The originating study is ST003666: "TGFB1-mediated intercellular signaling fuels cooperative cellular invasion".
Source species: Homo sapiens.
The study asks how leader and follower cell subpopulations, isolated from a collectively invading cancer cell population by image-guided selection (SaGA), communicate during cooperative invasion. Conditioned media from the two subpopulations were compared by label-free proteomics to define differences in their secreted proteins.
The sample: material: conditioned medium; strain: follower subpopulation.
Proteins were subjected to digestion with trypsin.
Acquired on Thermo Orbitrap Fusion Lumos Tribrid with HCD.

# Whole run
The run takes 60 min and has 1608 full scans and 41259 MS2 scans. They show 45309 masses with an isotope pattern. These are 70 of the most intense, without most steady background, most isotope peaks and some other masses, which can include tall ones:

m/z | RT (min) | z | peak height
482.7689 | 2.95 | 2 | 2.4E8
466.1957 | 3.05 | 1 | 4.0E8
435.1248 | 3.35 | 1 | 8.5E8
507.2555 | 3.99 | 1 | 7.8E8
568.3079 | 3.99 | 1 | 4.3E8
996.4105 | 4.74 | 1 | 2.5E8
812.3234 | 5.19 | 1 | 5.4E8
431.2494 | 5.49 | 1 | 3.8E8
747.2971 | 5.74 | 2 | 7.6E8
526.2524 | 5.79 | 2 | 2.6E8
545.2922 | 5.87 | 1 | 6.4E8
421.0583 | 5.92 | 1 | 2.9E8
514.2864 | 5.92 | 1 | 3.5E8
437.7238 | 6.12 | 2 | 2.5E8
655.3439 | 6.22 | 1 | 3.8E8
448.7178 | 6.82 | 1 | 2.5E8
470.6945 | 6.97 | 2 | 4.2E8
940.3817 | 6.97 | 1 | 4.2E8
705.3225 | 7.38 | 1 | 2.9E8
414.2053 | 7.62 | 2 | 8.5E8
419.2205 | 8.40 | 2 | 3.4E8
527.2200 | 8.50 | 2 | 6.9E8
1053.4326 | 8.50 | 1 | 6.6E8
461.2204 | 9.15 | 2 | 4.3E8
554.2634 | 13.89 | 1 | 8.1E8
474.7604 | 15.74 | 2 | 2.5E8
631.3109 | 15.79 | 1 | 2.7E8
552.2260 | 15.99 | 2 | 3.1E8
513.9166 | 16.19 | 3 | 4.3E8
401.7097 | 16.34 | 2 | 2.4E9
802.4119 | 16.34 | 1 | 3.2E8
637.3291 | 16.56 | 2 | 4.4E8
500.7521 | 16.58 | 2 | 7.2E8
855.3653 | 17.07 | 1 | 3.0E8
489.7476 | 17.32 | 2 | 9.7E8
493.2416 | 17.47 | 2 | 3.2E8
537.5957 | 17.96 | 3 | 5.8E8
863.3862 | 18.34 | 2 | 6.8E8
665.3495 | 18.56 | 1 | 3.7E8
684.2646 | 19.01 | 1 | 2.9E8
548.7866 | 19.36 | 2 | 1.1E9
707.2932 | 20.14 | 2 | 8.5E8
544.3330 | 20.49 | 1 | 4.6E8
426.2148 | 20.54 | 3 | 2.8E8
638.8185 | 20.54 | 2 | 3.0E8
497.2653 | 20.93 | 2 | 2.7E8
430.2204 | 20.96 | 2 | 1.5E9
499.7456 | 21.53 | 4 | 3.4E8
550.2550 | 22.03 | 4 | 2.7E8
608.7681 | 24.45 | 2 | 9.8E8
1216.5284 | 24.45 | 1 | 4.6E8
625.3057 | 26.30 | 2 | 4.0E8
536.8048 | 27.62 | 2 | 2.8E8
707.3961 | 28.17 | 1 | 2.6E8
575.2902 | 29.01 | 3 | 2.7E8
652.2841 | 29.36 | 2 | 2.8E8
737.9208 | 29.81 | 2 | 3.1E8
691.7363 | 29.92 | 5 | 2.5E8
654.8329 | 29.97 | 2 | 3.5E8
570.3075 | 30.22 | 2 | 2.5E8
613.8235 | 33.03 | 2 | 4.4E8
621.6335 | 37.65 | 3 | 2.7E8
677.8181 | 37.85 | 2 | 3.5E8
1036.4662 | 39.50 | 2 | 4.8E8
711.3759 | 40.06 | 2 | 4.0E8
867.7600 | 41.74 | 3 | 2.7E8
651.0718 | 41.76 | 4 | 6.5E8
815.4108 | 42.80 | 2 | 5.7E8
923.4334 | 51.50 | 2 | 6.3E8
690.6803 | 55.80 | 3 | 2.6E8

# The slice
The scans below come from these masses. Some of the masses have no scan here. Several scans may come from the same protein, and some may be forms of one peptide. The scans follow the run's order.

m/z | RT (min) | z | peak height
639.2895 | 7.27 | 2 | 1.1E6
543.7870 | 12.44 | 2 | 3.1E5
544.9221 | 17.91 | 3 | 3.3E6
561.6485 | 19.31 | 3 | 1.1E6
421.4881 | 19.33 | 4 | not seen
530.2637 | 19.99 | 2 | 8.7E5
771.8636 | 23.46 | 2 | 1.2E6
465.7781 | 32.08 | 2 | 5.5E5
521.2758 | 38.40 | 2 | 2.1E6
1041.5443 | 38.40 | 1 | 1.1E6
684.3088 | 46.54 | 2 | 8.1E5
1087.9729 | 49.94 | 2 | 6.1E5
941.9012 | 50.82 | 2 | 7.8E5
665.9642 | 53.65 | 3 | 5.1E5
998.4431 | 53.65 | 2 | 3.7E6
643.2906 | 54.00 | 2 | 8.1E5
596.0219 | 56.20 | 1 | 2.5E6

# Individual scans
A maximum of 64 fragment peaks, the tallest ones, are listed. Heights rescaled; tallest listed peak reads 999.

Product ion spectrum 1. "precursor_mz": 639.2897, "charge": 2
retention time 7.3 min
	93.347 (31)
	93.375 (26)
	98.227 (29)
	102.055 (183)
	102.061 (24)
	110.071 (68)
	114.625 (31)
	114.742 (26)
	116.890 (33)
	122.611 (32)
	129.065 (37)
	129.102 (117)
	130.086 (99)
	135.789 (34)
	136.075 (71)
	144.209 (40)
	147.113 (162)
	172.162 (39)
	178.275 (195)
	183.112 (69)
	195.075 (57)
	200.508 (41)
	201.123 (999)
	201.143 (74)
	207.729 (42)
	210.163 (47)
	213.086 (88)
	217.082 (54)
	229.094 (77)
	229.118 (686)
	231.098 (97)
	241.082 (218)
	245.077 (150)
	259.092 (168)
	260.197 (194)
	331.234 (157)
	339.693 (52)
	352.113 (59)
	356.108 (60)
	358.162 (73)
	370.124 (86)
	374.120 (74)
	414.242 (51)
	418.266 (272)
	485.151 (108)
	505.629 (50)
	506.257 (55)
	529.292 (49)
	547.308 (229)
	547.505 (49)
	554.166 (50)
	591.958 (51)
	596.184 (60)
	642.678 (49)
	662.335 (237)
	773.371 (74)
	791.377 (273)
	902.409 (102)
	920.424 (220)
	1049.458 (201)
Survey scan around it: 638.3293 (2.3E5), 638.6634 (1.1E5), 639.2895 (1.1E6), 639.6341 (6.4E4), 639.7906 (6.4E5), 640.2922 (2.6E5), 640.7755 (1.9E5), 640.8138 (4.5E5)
Fragment annotation: 147.113 = y(1), 260.197 = y(2), 331.234 = y(3), 418.266 = y(4), 547.308 = y(5), 662.335 = y(6), 791.377 = y(7), 920.424 = y(8), 1049.458 = y(9), 229.118 = b(2), 358.162 = b(3), 129.102 = y(1)-H2O, 130.086 = y(1)-NH3, 773.371 = y(7)-H2O, 902.409 = y(8)-H2O, 201.123 = a(2), 217.082 = ES internal, 231.098 = EE-CO internal, 241.082 = EE-H2O internal, 245.077 = ED internal, 259.092 = EE internal, 356.108 = EED-H2O internal, 374.120 = EED internal, 102.055 = imm(E)
First choice: VEEEEDESALK, 99%
Protein: DNA replication licensing factor MCM6 (MCM6, Q14566)

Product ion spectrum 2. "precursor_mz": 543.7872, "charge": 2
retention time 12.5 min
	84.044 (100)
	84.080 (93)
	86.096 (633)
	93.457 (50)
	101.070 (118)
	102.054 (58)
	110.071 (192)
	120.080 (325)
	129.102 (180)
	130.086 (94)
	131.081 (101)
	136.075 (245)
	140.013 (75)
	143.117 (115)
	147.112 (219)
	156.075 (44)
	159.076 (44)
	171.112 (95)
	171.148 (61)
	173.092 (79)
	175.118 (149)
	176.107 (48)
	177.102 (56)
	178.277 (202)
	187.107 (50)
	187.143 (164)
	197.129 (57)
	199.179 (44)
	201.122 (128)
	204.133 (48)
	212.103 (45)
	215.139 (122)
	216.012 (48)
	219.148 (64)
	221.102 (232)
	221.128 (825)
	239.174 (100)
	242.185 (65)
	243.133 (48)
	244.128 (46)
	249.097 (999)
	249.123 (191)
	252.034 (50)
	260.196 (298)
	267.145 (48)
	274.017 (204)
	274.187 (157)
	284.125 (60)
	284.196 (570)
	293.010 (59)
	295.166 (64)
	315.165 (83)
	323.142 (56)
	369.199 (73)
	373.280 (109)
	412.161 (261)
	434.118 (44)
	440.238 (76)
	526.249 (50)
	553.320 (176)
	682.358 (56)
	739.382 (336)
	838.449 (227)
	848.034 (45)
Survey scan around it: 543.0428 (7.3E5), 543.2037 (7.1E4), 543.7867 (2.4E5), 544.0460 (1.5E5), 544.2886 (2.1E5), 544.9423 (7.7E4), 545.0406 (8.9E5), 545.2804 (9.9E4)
Fragment annotation: 175.118 = y(1), 369.199 = y(3), 440.238 = y(4), 553.320 = y(5), 682.358 = y(6), 739.382 = y(7), 838.449 = y(8), 249.123 = b(2), 221.128 = a(2), 84.044 = imm(E-H2O), 86.096 = imm(L/I), 102.054 = imm(E), 110.071 = imm(H), 120.080 = imm(F)
First choice: TFVGELAHGR, 99%
Protein: Endoplasmic reticulum mannosyl-oligosaccharide 1,2-alpha-mannosidase (MAN1B1, Q9UKM7)

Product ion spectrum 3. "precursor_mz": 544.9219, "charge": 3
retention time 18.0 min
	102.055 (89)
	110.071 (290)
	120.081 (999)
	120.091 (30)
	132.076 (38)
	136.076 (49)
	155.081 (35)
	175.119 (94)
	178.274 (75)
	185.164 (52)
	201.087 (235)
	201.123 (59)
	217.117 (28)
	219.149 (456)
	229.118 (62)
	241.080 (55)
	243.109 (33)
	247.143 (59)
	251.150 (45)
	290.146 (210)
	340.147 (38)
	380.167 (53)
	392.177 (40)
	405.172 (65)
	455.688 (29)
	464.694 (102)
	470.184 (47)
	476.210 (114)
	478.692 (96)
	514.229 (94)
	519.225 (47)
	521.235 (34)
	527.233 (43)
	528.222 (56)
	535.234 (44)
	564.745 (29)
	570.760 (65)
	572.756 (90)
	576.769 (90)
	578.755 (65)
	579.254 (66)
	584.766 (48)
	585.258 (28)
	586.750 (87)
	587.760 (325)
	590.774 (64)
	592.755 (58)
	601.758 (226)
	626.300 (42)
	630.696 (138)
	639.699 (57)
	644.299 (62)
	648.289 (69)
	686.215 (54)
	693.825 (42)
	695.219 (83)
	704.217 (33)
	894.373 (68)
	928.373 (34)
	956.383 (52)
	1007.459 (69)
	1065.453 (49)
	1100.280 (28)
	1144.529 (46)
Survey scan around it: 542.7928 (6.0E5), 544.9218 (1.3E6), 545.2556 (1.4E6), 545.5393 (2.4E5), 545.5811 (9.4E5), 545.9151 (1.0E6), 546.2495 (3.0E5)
Fragment annotation: no assignments
First choice: not identified

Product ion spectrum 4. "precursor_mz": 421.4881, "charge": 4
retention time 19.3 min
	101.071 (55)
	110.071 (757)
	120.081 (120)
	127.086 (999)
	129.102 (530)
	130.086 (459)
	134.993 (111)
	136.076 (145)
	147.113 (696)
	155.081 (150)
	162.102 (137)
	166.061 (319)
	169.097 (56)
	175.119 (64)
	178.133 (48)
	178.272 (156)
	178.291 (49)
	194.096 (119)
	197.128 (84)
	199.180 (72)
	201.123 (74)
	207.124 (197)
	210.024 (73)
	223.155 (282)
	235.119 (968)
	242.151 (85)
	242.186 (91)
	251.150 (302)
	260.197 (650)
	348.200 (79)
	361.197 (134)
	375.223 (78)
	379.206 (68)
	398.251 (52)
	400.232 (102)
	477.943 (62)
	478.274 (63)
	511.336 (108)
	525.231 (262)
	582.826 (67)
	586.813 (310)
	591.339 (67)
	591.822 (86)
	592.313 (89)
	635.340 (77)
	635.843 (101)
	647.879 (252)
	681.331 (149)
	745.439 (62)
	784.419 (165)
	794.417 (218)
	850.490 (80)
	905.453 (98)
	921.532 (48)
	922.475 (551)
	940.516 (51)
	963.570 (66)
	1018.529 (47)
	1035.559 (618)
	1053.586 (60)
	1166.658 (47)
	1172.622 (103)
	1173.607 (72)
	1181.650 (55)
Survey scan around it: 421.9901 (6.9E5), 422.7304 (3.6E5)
Fragment annotation: 147.113 = y(1), 260.197 = y(2), 375.223 = y(3), 784.419 = y(7), 940.516 = y(8), 1053.586 = y(9), 1181.650 = y(10), 591.339 = y(10)(2+), 647.879 = y(11)(2+), 477.943 = y(12)(3+), 155.081 = b(2), 129.102 = y(1)-H2O, 130.086 = y(1)-NH3, 242.186 = y(2)-H2O, 582.826 = y(10)-NH3(2+), 127.086 = a(2), 348.200 = PHL internal, 379.206 = HLQ internal, 398.251 = QIR internal, 511.336 = LQIR internal, 525.231 = PPSQD internal, 101.071 = imm(Q), 110.071 = imm(H), 478.274 = y(12)(3+) 13C
First choice: GPPHLQIRPPSQDLK, 99%
Protein: Endoplasmic reticulum mannosyl-oligosaccharide 1,2-alpha-mannosidase (MAN1B1, Q9UKM7)

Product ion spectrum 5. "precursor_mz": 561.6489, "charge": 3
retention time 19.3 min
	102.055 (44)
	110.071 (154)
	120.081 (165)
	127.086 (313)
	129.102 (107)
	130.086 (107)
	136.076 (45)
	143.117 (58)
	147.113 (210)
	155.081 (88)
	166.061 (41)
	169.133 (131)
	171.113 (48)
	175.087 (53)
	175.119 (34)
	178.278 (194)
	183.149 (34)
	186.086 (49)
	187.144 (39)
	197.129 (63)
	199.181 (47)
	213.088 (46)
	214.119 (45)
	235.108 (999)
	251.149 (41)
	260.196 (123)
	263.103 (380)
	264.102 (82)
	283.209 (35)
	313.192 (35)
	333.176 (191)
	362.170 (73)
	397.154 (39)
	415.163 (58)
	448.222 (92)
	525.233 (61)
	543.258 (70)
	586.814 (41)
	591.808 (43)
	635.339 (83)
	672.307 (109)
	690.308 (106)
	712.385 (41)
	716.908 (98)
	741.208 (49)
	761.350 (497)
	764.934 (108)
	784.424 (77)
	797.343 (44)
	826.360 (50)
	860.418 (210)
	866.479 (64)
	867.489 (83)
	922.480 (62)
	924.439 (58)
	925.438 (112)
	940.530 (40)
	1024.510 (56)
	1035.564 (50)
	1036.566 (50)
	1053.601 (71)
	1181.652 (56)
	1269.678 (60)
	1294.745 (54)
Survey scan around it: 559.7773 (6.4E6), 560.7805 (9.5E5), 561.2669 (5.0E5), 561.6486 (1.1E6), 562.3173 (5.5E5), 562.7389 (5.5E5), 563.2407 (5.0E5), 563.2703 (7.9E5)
Same neutral mass as scan 4, in a different charge state and at about the same time. Recurring here: scan 4's b(2), y(1), y(2), y(7), y(8), y(9) and y(10).
Fragment annotation: 147.113 = y(1), 260.196 = y(2), 784.424 = y(7), 940.530 = y(8), 1053.601 = y(9), 1181.652 = y(10), 1294.745 = y(11), 764.934 = y(13)(2+), 155.081 = b(2), 129.102 = y(1)-H2O, 130.086 = y(1)-NH3, 1036.566 = y(9)-NH3, 127.086 = a(2), 525.233 = PPSQD internal, 110.071 = imm(H)
First choice: GPPHLQIRPPSQDLK, 99%
Protein: Endoplasmic reticulum mannosyl-oligosaccharide 1,2-alpha-mannosidase (MAN1B1, Q9UKM7)

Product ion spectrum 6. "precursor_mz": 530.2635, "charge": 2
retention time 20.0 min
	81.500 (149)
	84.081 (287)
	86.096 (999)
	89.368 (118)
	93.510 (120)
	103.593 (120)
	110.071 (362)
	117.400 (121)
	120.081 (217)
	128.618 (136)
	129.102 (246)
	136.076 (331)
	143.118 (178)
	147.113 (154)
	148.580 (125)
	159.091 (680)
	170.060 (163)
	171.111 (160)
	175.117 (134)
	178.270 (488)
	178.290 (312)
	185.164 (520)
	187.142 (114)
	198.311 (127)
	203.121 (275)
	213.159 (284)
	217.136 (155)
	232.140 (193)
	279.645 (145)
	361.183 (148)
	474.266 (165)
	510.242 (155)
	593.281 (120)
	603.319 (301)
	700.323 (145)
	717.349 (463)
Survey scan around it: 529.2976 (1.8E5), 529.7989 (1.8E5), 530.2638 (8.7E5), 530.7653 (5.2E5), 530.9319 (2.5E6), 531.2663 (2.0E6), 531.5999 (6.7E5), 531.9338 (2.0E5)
Fragment annotation: 175.117 = y(1), 232.140 = y(2), 361.183 = y(3), 474.266 = y(4), 603.319 = y(5), 717.349 = y(6), 700.323 = y(6)-NH3, 129.102 = a(2), 86.096 = imm(L/I), 159.091 = imm(W)
First choice: VGWNELEGR, 99%
Protein: Pterin-4-alpha-carbinolamine dehydratase (PCBD1, P61457)

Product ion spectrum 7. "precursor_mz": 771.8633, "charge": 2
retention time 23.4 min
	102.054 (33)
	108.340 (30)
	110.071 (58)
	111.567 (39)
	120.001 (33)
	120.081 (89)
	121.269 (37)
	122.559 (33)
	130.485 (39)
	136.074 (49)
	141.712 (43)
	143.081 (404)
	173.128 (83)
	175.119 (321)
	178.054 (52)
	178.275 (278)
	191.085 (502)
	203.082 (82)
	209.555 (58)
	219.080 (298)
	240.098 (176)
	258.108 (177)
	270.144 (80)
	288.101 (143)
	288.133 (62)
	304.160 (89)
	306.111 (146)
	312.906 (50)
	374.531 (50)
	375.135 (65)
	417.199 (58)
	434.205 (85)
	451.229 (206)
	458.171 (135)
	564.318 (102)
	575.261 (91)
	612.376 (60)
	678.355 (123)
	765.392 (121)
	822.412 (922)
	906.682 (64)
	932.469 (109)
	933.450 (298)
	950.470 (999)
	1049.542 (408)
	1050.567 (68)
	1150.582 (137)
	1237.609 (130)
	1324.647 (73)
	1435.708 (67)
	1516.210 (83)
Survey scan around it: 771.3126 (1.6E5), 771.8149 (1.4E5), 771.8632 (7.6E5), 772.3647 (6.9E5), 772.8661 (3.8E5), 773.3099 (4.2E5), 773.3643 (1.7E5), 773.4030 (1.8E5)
Fragment annotation: 175.119 = y(1), 304.160 = y(2), 451.229 = y(3), 564.318 = y(4), 678.355 = y(5), 765.392 = y(6), 822.412 = y(7), 950.470 = y(8), 1049.542 = y(9), 1150.582 = y(10), 1237.609 = y(11), 1324.647 = y(12), 219.080 = b(2), 306.111 = b(3), 434.205 = y(3)-NH3, 932.469 = y(8)-H2O, 933.450 = y(8)-NH3, 288.101 = b(3)-H2O, 375.135 = b(4)-H2O, 191.085 = a(2), 102.054 = imm(E), 120.081 = imm(F)
First choice: SMSSTVQGSNIFER, 99%
Protein: Syndecan-4 (SDC4, P31431)

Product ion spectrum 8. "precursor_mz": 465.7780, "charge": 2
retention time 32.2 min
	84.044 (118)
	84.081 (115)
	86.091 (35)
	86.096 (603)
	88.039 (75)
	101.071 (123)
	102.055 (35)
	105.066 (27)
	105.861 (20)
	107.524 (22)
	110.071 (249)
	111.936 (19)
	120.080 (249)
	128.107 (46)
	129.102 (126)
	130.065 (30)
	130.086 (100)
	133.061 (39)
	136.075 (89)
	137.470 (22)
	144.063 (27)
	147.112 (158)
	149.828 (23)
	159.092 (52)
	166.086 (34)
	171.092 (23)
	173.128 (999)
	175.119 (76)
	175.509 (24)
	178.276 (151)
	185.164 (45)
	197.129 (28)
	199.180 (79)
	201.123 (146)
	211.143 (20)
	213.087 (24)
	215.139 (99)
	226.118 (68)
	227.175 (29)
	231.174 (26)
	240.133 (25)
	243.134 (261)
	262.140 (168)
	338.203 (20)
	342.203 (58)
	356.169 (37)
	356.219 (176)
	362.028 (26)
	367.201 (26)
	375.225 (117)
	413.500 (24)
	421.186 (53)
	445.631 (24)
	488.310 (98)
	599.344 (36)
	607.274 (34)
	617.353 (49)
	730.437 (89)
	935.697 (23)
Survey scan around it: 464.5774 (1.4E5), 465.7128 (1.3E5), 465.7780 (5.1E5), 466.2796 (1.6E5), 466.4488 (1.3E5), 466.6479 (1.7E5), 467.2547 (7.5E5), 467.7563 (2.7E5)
Fragment annotation: 147.112 = y(1), 262.140 = y(2), 375.225 = y(3), 488.310 = y(4), 617.353 = y(5), 730.437 = y(6), 201.123 = b(2), 129.102 = y(1)-H2O, 130.086 = y(1)-NH3, 599.344 = y(5)-H2O, 173.128 = a(2), 199.180 = LL-CO internal, 215.139 = LE-CO internal, 227.175 = LL internal, 243.134 = LE internal, 342.203 = VLE internal, 356.219 = LEL internal, 84.044 = imm(E-H2O), 84.081 = imm(K-NH3), 86.096 = imm(L/I), 88.039 = imm(D), 102.055 = imm(E)
First choice: TVLELLDK, 99%
Protein: 14-3-3 protein theta (YWHAQ, P27348)

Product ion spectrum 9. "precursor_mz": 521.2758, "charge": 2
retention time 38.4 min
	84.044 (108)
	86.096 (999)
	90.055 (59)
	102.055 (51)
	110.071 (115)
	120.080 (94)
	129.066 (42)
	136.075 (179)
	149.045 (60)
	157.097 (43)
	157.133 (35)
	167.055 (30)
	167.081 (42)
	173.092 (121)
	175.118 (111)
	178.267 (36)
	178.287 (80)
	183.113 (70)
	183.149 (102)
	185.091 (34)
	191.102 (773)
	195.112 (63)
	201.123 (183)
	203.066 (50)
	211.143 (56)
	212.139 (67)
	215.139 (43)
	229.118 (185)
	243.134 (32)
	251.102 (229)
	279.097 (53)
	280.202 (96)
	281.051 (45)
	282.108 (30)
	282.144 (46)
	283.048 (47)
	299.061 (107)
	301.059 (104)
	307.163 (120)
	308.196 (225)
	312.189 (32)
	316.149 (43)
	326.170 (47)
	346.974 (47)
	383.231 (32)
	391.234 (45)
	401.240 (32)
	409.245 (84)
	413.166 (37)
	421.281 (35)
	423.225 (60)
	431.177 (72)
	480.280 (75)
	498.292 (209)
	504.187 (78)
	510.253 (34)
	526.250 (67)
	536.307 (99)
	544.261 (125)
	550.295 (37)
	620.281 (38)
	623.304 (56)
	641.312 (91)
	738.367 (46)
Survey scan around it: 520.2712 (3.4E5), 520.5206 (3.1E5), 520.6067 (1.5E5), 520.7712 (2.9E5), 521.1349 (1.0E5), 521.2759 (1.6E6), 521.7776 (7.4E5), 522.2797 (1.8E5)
Fragment annotation: 90.055 = y(1), 191.102 = y(2), 401.240 = y(4), 498.292 = y(5), 229.118 = b(2), 544.261 = b(5), 641.312 = b(6), 738.367 = b(7), 173.092 = y(2)-H2O, 383.231 = y(4)-H2O, 480.280 = y(5)-H2O, 526.250 = b(5)-H2O, 623.304 = b(6)-H2O, 201.123 = a(2), 157.097 = SP-CO internal, 167.081 = SP-H2O internal, 183.149 = PI-CO internal, 185.091 = SP internal, 195.112 = PP internal, 203.066 = DS internal, 211.143 = PI internal, 215.139 = IT internal, 282.144 = SPP internal, 308.196 = PPI internal, 312.189 = PIT internal, 316.149 = IDS internal, 409.245 = PPIT internal, 431.177 = DIDS internal, 86.096 = imm(L/I)
First choice: LDIDSPPITA, 99%
Protein: Pyruvate kinase PKM (PKM, P14618)

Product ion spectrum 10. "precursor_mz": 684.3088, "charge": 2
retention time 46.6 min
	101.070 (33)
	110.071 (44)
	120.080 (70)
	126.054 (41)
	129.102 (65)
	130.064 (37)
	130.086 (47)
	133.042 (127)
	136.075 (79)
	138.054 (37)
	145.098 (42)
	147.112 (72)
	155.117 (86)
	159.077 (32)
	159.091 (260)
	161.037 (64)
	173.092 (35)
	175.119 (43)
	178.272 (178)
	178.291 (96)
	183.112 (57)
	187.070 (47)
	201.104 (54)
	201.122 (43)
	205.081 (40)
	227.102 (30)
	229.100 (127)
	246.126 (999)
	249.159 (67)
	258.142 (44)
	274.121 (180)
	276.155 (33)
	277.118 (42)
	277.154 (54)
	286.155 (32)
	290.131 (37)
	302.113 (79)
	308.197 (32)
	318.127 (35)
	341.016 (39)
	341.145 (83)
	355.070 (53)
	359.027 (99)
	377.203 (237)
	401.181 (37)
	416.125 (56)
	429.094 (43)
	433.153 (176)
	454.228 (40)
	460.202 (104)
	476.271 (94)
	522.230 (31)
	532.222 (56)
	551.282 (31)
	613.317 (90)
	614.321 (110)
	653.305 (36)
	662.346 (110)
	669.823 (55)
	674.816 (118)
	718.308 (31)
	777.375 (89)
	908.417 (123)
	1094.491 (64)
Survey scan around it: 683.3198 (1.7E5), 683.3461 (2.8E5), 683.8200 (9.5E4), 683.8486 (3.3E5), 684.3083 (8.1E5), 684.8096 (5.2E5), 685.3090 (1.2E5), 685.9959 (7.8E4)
Fragment annotation: 147.112 = y(1), 276.155 = y(2), 377.203 = y(3), 476.271 = y(4), 662.346 = y(5), 777.375 = y(6), 908.417 = y(7), 1094.491 = y(8), 274.121 = b(2), 460.202 = b(3), 129.102 = y(1)-H2O, 130.086 = y(1)-NH3, 258.142 = y(2)-H2O, 133.042 = a(1), 246.126 = a(2), 183.112 = VT-H2O internal, 201.122 = VT internal, 286.155 = WV internal, 290.131 = WM-CO internal, 302.113 = DW internal, 318.127 = WM internal, 401.181 = DWV internal, 433.153 = WMD internal, 532.222 = MDWV internal, 159.091 = imm(W)
First choice: C[Carbamidomethyl]LWMDWVTEK, 99%
Protein: Metalloproteinase inhibitor 2 (TIMP2, P16035)

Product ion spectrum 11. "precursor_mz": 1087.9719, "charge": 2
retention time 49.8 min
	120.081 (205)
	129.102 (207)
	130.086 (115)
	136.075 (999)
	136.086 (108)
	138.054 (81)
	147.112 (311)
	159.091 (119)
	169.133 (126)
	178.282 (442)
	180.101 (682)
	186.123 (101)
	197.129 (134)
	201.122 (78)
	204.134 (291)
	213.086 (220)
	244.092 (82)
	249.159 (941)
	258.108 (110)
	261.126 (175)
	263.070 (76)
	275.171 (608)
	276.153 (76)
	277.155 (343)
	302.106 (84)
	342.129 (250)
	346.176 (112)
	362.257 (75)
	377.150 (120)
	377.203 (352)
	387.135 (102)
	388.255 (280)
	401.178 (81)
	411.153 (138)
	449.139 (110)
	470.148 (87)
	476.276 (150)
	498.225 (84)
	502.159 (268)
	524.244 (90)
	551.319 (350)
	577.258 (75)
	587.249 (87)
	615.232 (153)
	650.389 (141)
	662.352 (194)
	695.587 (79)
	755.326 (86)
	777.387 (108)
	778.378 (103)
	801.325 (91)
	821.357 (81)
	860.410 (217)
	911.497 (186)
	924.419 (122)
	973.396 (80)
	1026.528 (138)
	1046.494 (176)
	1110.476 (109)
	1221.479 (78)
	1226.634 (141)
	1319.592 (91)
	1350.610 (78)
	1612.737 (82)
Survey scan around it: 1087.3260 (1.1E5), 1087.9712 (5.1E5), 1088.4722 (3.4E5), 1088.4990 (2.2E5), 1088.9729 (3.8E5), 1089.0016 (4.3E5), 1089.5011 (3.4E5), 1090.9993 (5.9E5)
Compared with scan 10, the neutral mass is about 807.33 Da heavier. Recurring here: scan 10's y(1), y(2), y(3), y(4), y(5) and y(6).
Fragment annotation: 147.112 = y(1), 276.153 = y(2), 377.203 = y(3), 476.276 = y(4), 662.352 = y(5), 777.387 = y(6), 924.419 = y(7), 1110.476 = y(8), 277.155 = b(2), 129.102 = y(1)-H2O, 130.086 = y(1)-NH3, 860.410 = y(7)-CH4SO, 1046.494 = y(8)-CH4SO, 346.176 = b(3)-H2O, 249.159 = a(2), 342.129 = PDE internal, 502.159 = PDEC[Carbamidomethyl] internal, 801.325 = PDEC[Carbamidomethyl]LW internal, 136.075 = imm(Y), 159.091 = imm(W)
First choice: YISSPDEC[Carbamidomethyl]LWM[Oxidation]DWVTEK, 99%
Protein: Metalloproteinase inhibitor 2 (TIMP2, P16035)

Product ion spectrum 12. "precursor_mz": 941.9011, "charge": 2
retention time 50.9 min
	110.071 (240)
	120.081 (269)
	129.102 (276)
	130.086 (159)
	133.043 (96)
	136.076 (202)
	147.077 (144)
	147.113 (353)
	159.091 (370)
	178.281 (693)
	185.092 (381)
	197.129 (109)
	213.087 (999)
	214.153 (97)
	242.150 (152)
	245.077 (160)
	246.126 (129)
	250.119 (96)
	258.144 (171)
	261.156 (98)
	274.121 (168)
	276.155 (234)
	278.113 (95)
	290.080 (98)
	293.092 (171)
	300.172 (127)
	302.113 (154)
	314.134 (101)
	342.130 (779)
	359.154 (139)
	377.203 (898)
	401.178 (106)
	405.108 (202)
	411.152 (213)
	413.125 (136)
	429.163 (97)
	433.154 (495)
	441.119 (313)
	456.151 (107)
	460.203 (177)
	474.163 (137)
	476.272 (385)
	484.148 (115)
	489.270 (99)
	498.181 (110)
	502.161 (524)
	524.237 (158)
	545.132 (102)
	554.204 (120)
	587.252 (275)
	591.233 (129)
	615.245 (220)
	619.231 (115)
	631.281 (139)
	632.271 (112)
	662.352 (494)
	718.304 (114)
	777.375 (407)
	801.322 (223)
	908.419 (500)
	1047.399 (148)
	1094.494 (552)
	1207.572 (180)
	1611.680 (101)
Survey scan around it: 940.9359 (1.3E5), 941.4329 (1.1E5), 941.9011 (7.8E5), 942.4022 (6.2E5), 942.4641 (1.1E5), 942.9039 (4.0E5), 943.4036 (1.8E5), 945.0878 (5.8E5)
Against scan 10, this peptide measures about 515.18 Da heavier. Shared peaks include that scan's y(1), y(2), y(3), y(4), y(5), y(6), y(7) and y(8).
Fragment annotation: 147.113 = y(1), 276.155 = y(2), 377.203 = y(3), 476.272 = y(4), 662.352 = y(5), 777.375 = y(6), 908.419 = y(7), 1094.494 = y(8), 1207.572 = y(9), 1611.680 = y(12), 129.102 = y(1)-H2O, 130.086 = y(1)-NH3, 258.144 = y(2)-H2O, 498.181 = b(5)-H2O, 147.077 = a(2), 342.130 = PDE internal, 405.108 = DEC[Carbamidomethyl] internal, 429.163 = SPDE internal, 433.154 = WMD internal, 460.203 = C[Carbamidomethyl]LW internal, 502.161 = PDEC[Carbamidomethyl] internal, 615.245 = PDEC[Carbamidomethyl]L internal, 619.231 = WMDW internal, 801.322 = PDEC[Carbamidomethyl]LW internal, 133.043 = imm(C(cam)), 159.091 = imm(W)
First choice: SSPDEC[Carbamidomethyl]LWMDWVTEK, 99%
Protein: Metalloproteinase inhibitor 2 (TIMP2, P16035)

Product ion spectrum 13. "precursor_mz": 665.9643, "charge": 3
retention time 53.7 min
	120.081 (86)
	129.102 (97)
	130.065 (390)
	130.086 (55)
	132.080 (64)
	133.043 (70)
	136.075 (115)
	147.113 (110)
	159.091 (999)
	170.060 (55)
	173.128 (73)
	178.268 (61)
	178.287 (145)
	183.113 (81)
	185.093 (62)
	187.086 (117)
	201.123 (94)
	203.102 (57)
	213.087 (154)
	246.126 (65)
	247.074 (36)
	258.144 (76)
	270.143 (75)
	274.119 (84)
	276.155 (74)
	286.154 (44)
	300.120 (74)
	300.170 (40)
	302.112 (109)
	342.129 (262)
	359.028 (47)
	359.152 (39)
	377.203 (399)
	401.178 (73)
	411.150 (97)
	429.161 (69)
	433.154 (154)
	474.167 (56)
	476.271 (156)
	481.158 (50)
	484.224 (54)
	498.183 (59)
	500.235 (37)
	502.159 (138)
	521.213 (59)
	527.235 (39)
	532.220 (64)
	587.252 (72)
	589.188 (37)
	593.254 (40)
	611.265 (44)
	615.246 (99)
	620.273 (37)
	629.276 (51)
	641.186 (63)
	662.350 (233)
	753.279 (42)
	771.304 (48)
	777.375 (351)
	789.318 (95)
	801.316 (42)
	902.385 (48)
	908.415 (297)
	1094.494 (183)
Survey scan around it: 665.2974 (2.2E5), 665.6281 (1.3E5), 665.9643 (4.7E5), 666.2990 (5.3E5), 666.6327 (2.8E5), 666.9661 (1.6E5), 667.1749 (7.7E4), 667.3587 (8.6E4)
Compared with scan 12, the neutral mass is about 113.08 Da heavier. Shared peaks include that scan's y(1), y(2), y(3), y(4), y(5), y(6), y(7) and y(8).
Fragment annotation: 147.113 = y(1), 276.155 = y(2), 377.203 = y(3), 476.271 = y(4), 662.350 = y(5), 777.375 = y(6), 908.415 = y(7), 1094.494 = y(8), 201.123 = b(2), 500.235 = b(5), 629.276 = b(6), 902.385 = b(8), 129.102 = y(1)-H2O, 130.086 = y(1)-NH3, 258.144 = y(2)-H2O, 183.113 = b(2)-H2O, 270.143 = b(3)-H2O, 611.265 = b(6)-H2O, 771.304 = b(7)-H2O, 173.128 = a(2), 185.093 = SP internal, 213.087 = PD internal, 246.126 = C[Carbamidomethyl]L-CO internal, 247.074 = MD internal, 274.119 = C[Carbamidomethyl]L internal, 286.154 = WV internal, 300.120 = SPD internal, 300.170 = LW internal, 302.112 = DW internal, 342.129 = PDE internal, 429.161 = SPDE internal, 433.154 = WMD internal, 502.159 = PDEC[Carbamidomethyl] internal, 532.220 = MDWV internal, 615.246 = PDEC[Carbamidomethyl]L internal, 133.043 = imm(C(cam)), 159.091 = imm(W)
First choice: ISSPDEC[Carbamidomethyl]LWMDWVTEK, 99%
Protein: Metalloproteinase inhibitor 2 (TIMP2, P16035)

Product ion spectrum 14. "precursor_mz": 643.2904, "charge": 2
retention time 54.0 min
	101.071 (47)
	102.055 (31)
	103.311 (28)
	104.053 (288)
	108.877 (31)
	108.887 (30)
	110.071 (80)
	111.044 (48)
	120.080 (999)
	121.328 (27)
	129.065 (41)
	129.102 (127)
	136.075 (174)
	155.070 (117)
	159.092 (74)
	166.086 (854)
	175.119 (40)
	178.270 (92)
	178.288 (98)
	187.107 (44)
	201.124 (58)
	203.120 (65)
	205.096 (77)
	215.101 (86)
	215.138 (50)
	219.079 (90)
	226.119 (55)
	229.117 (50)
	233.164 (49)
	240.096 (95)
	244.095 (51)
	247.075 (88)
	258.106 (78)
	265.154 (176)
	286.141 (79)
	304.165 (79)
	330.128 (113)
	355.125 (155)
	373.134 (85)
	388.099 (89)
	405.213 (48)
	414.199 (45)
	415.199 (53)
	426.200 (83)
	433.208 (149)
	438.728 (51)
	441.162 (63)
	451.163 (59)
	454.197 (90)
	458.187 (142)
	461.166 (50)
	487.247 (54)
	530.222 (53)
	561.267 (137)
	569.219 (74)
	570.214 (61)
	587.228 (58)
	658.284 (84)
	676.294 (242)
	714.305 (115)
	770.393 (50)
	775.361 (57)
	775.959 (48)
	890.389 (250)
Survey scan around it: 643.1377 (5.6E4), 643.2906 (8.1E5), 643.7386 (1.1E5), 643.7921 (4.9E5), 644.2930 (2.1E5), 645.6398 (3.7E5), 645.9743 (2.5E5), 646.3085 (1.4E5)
Fragment annotation: 166.086 = y(1), 265.154 = y(2), 205.096 = b(2), 304.165 = b(3), 433.208 = b(4), 561.267 = b(5), 676.294 = b(6), 775.361 = b(7), 890.389 = b(8), 415.199 = b(4)-H2O, 658.284 = b(6)-H2O, 405.213 = a(4), 187.107 = DV-CO internal, 201.124 = VE-CO internal, 215.101 = DV internal, 219.079 = DM-CO internal, 229.117 = VE internal, 240.096 = EQ-H2O internal, 244.095 = QD internal, 247.075 = DM internal, 258.106 = EQ internal, 286.141 = GVE internal, 330.128 = DVD internal, 355.125 = EQD-H2O internal, 373.134 = EQD internal, 414.199 = GVEQ internal, 458.187 = QDVD internal, 461.166 = DVDM internal, 101.071 = imm(Q), 102.055 = imm(E), 104.053 = imm(M), 120.080 = imm(F)
First choice: FGVEQDVDMVF, 99%
Protein: Pyruvate kinase PKM (PKM, P14618)

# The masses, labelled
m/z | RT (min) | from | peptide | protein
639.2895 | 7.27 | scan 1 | VEEEEDESALK | MCM6
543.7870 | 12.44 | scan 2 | TFVGELAHGR | MAN1B1
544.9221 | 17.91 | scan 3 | unknown | -
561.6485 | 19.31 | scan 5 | GPPHLQIRPPSQDLK | MAN1B1
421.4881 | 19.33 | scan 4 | GPPHLQIRPPSQDLK | MAN1B1
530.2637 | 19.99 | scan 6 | VGWNELEGR | PCBD1
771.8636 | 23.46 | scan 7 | SMSSTVQGSNIFER | SDC4
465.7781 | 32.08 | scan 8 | TVLELLDK | YWHAQ
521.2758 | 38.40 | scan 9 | LDIDSPPITA | PKM
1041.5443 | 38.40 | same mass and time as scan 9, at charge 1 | LDIDSPPITA | PKM
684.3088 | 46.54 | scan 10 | C[Carbamidomethyl]LWMDWVTEK | TIMP2
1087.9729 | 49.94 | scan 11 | YISSPDEC[Carbamidomethyl]LWM[Oxidation]DWVTEK | TIMP2
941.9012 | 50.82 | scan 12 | SSPDEC[Carbamidomethyl]LWMDWVTEK | TIMP2
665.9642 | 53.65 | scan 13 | ISSPDEC[Carbamidomethyl]LWMDWVTEK | TIMP2
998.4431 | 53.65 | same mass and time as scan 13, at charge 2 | ISSPDEC[Carbamidomethyl]LWMDWVTEK | TIMP2
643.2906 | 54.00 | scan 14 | FGVEQDVDMVF | PKM
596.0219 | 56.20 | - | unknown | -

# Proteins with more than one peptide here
- Scans 2, 4 and 5: 2 peptides of Endoplasmic reticulum mannosyl-oligosaccharide 1,2-alpha-mannosidase (MAN1B1, Q9UKM7). These scans cover residues 164-178 and 508-517 of its 699 residues.
- Scans 9 and 14: 2 peptides of Pyruvate kinase PKM (PKM, P14618). These scans cover residues 33-42 and 231-241 of its 531 residues.
- Scans 10, 11, 12 and 13: 4 peptides of Metalloproteinase inhibitor 2 (TIMP2, P16035). These scans cover residues 165-181 of its 220 residues.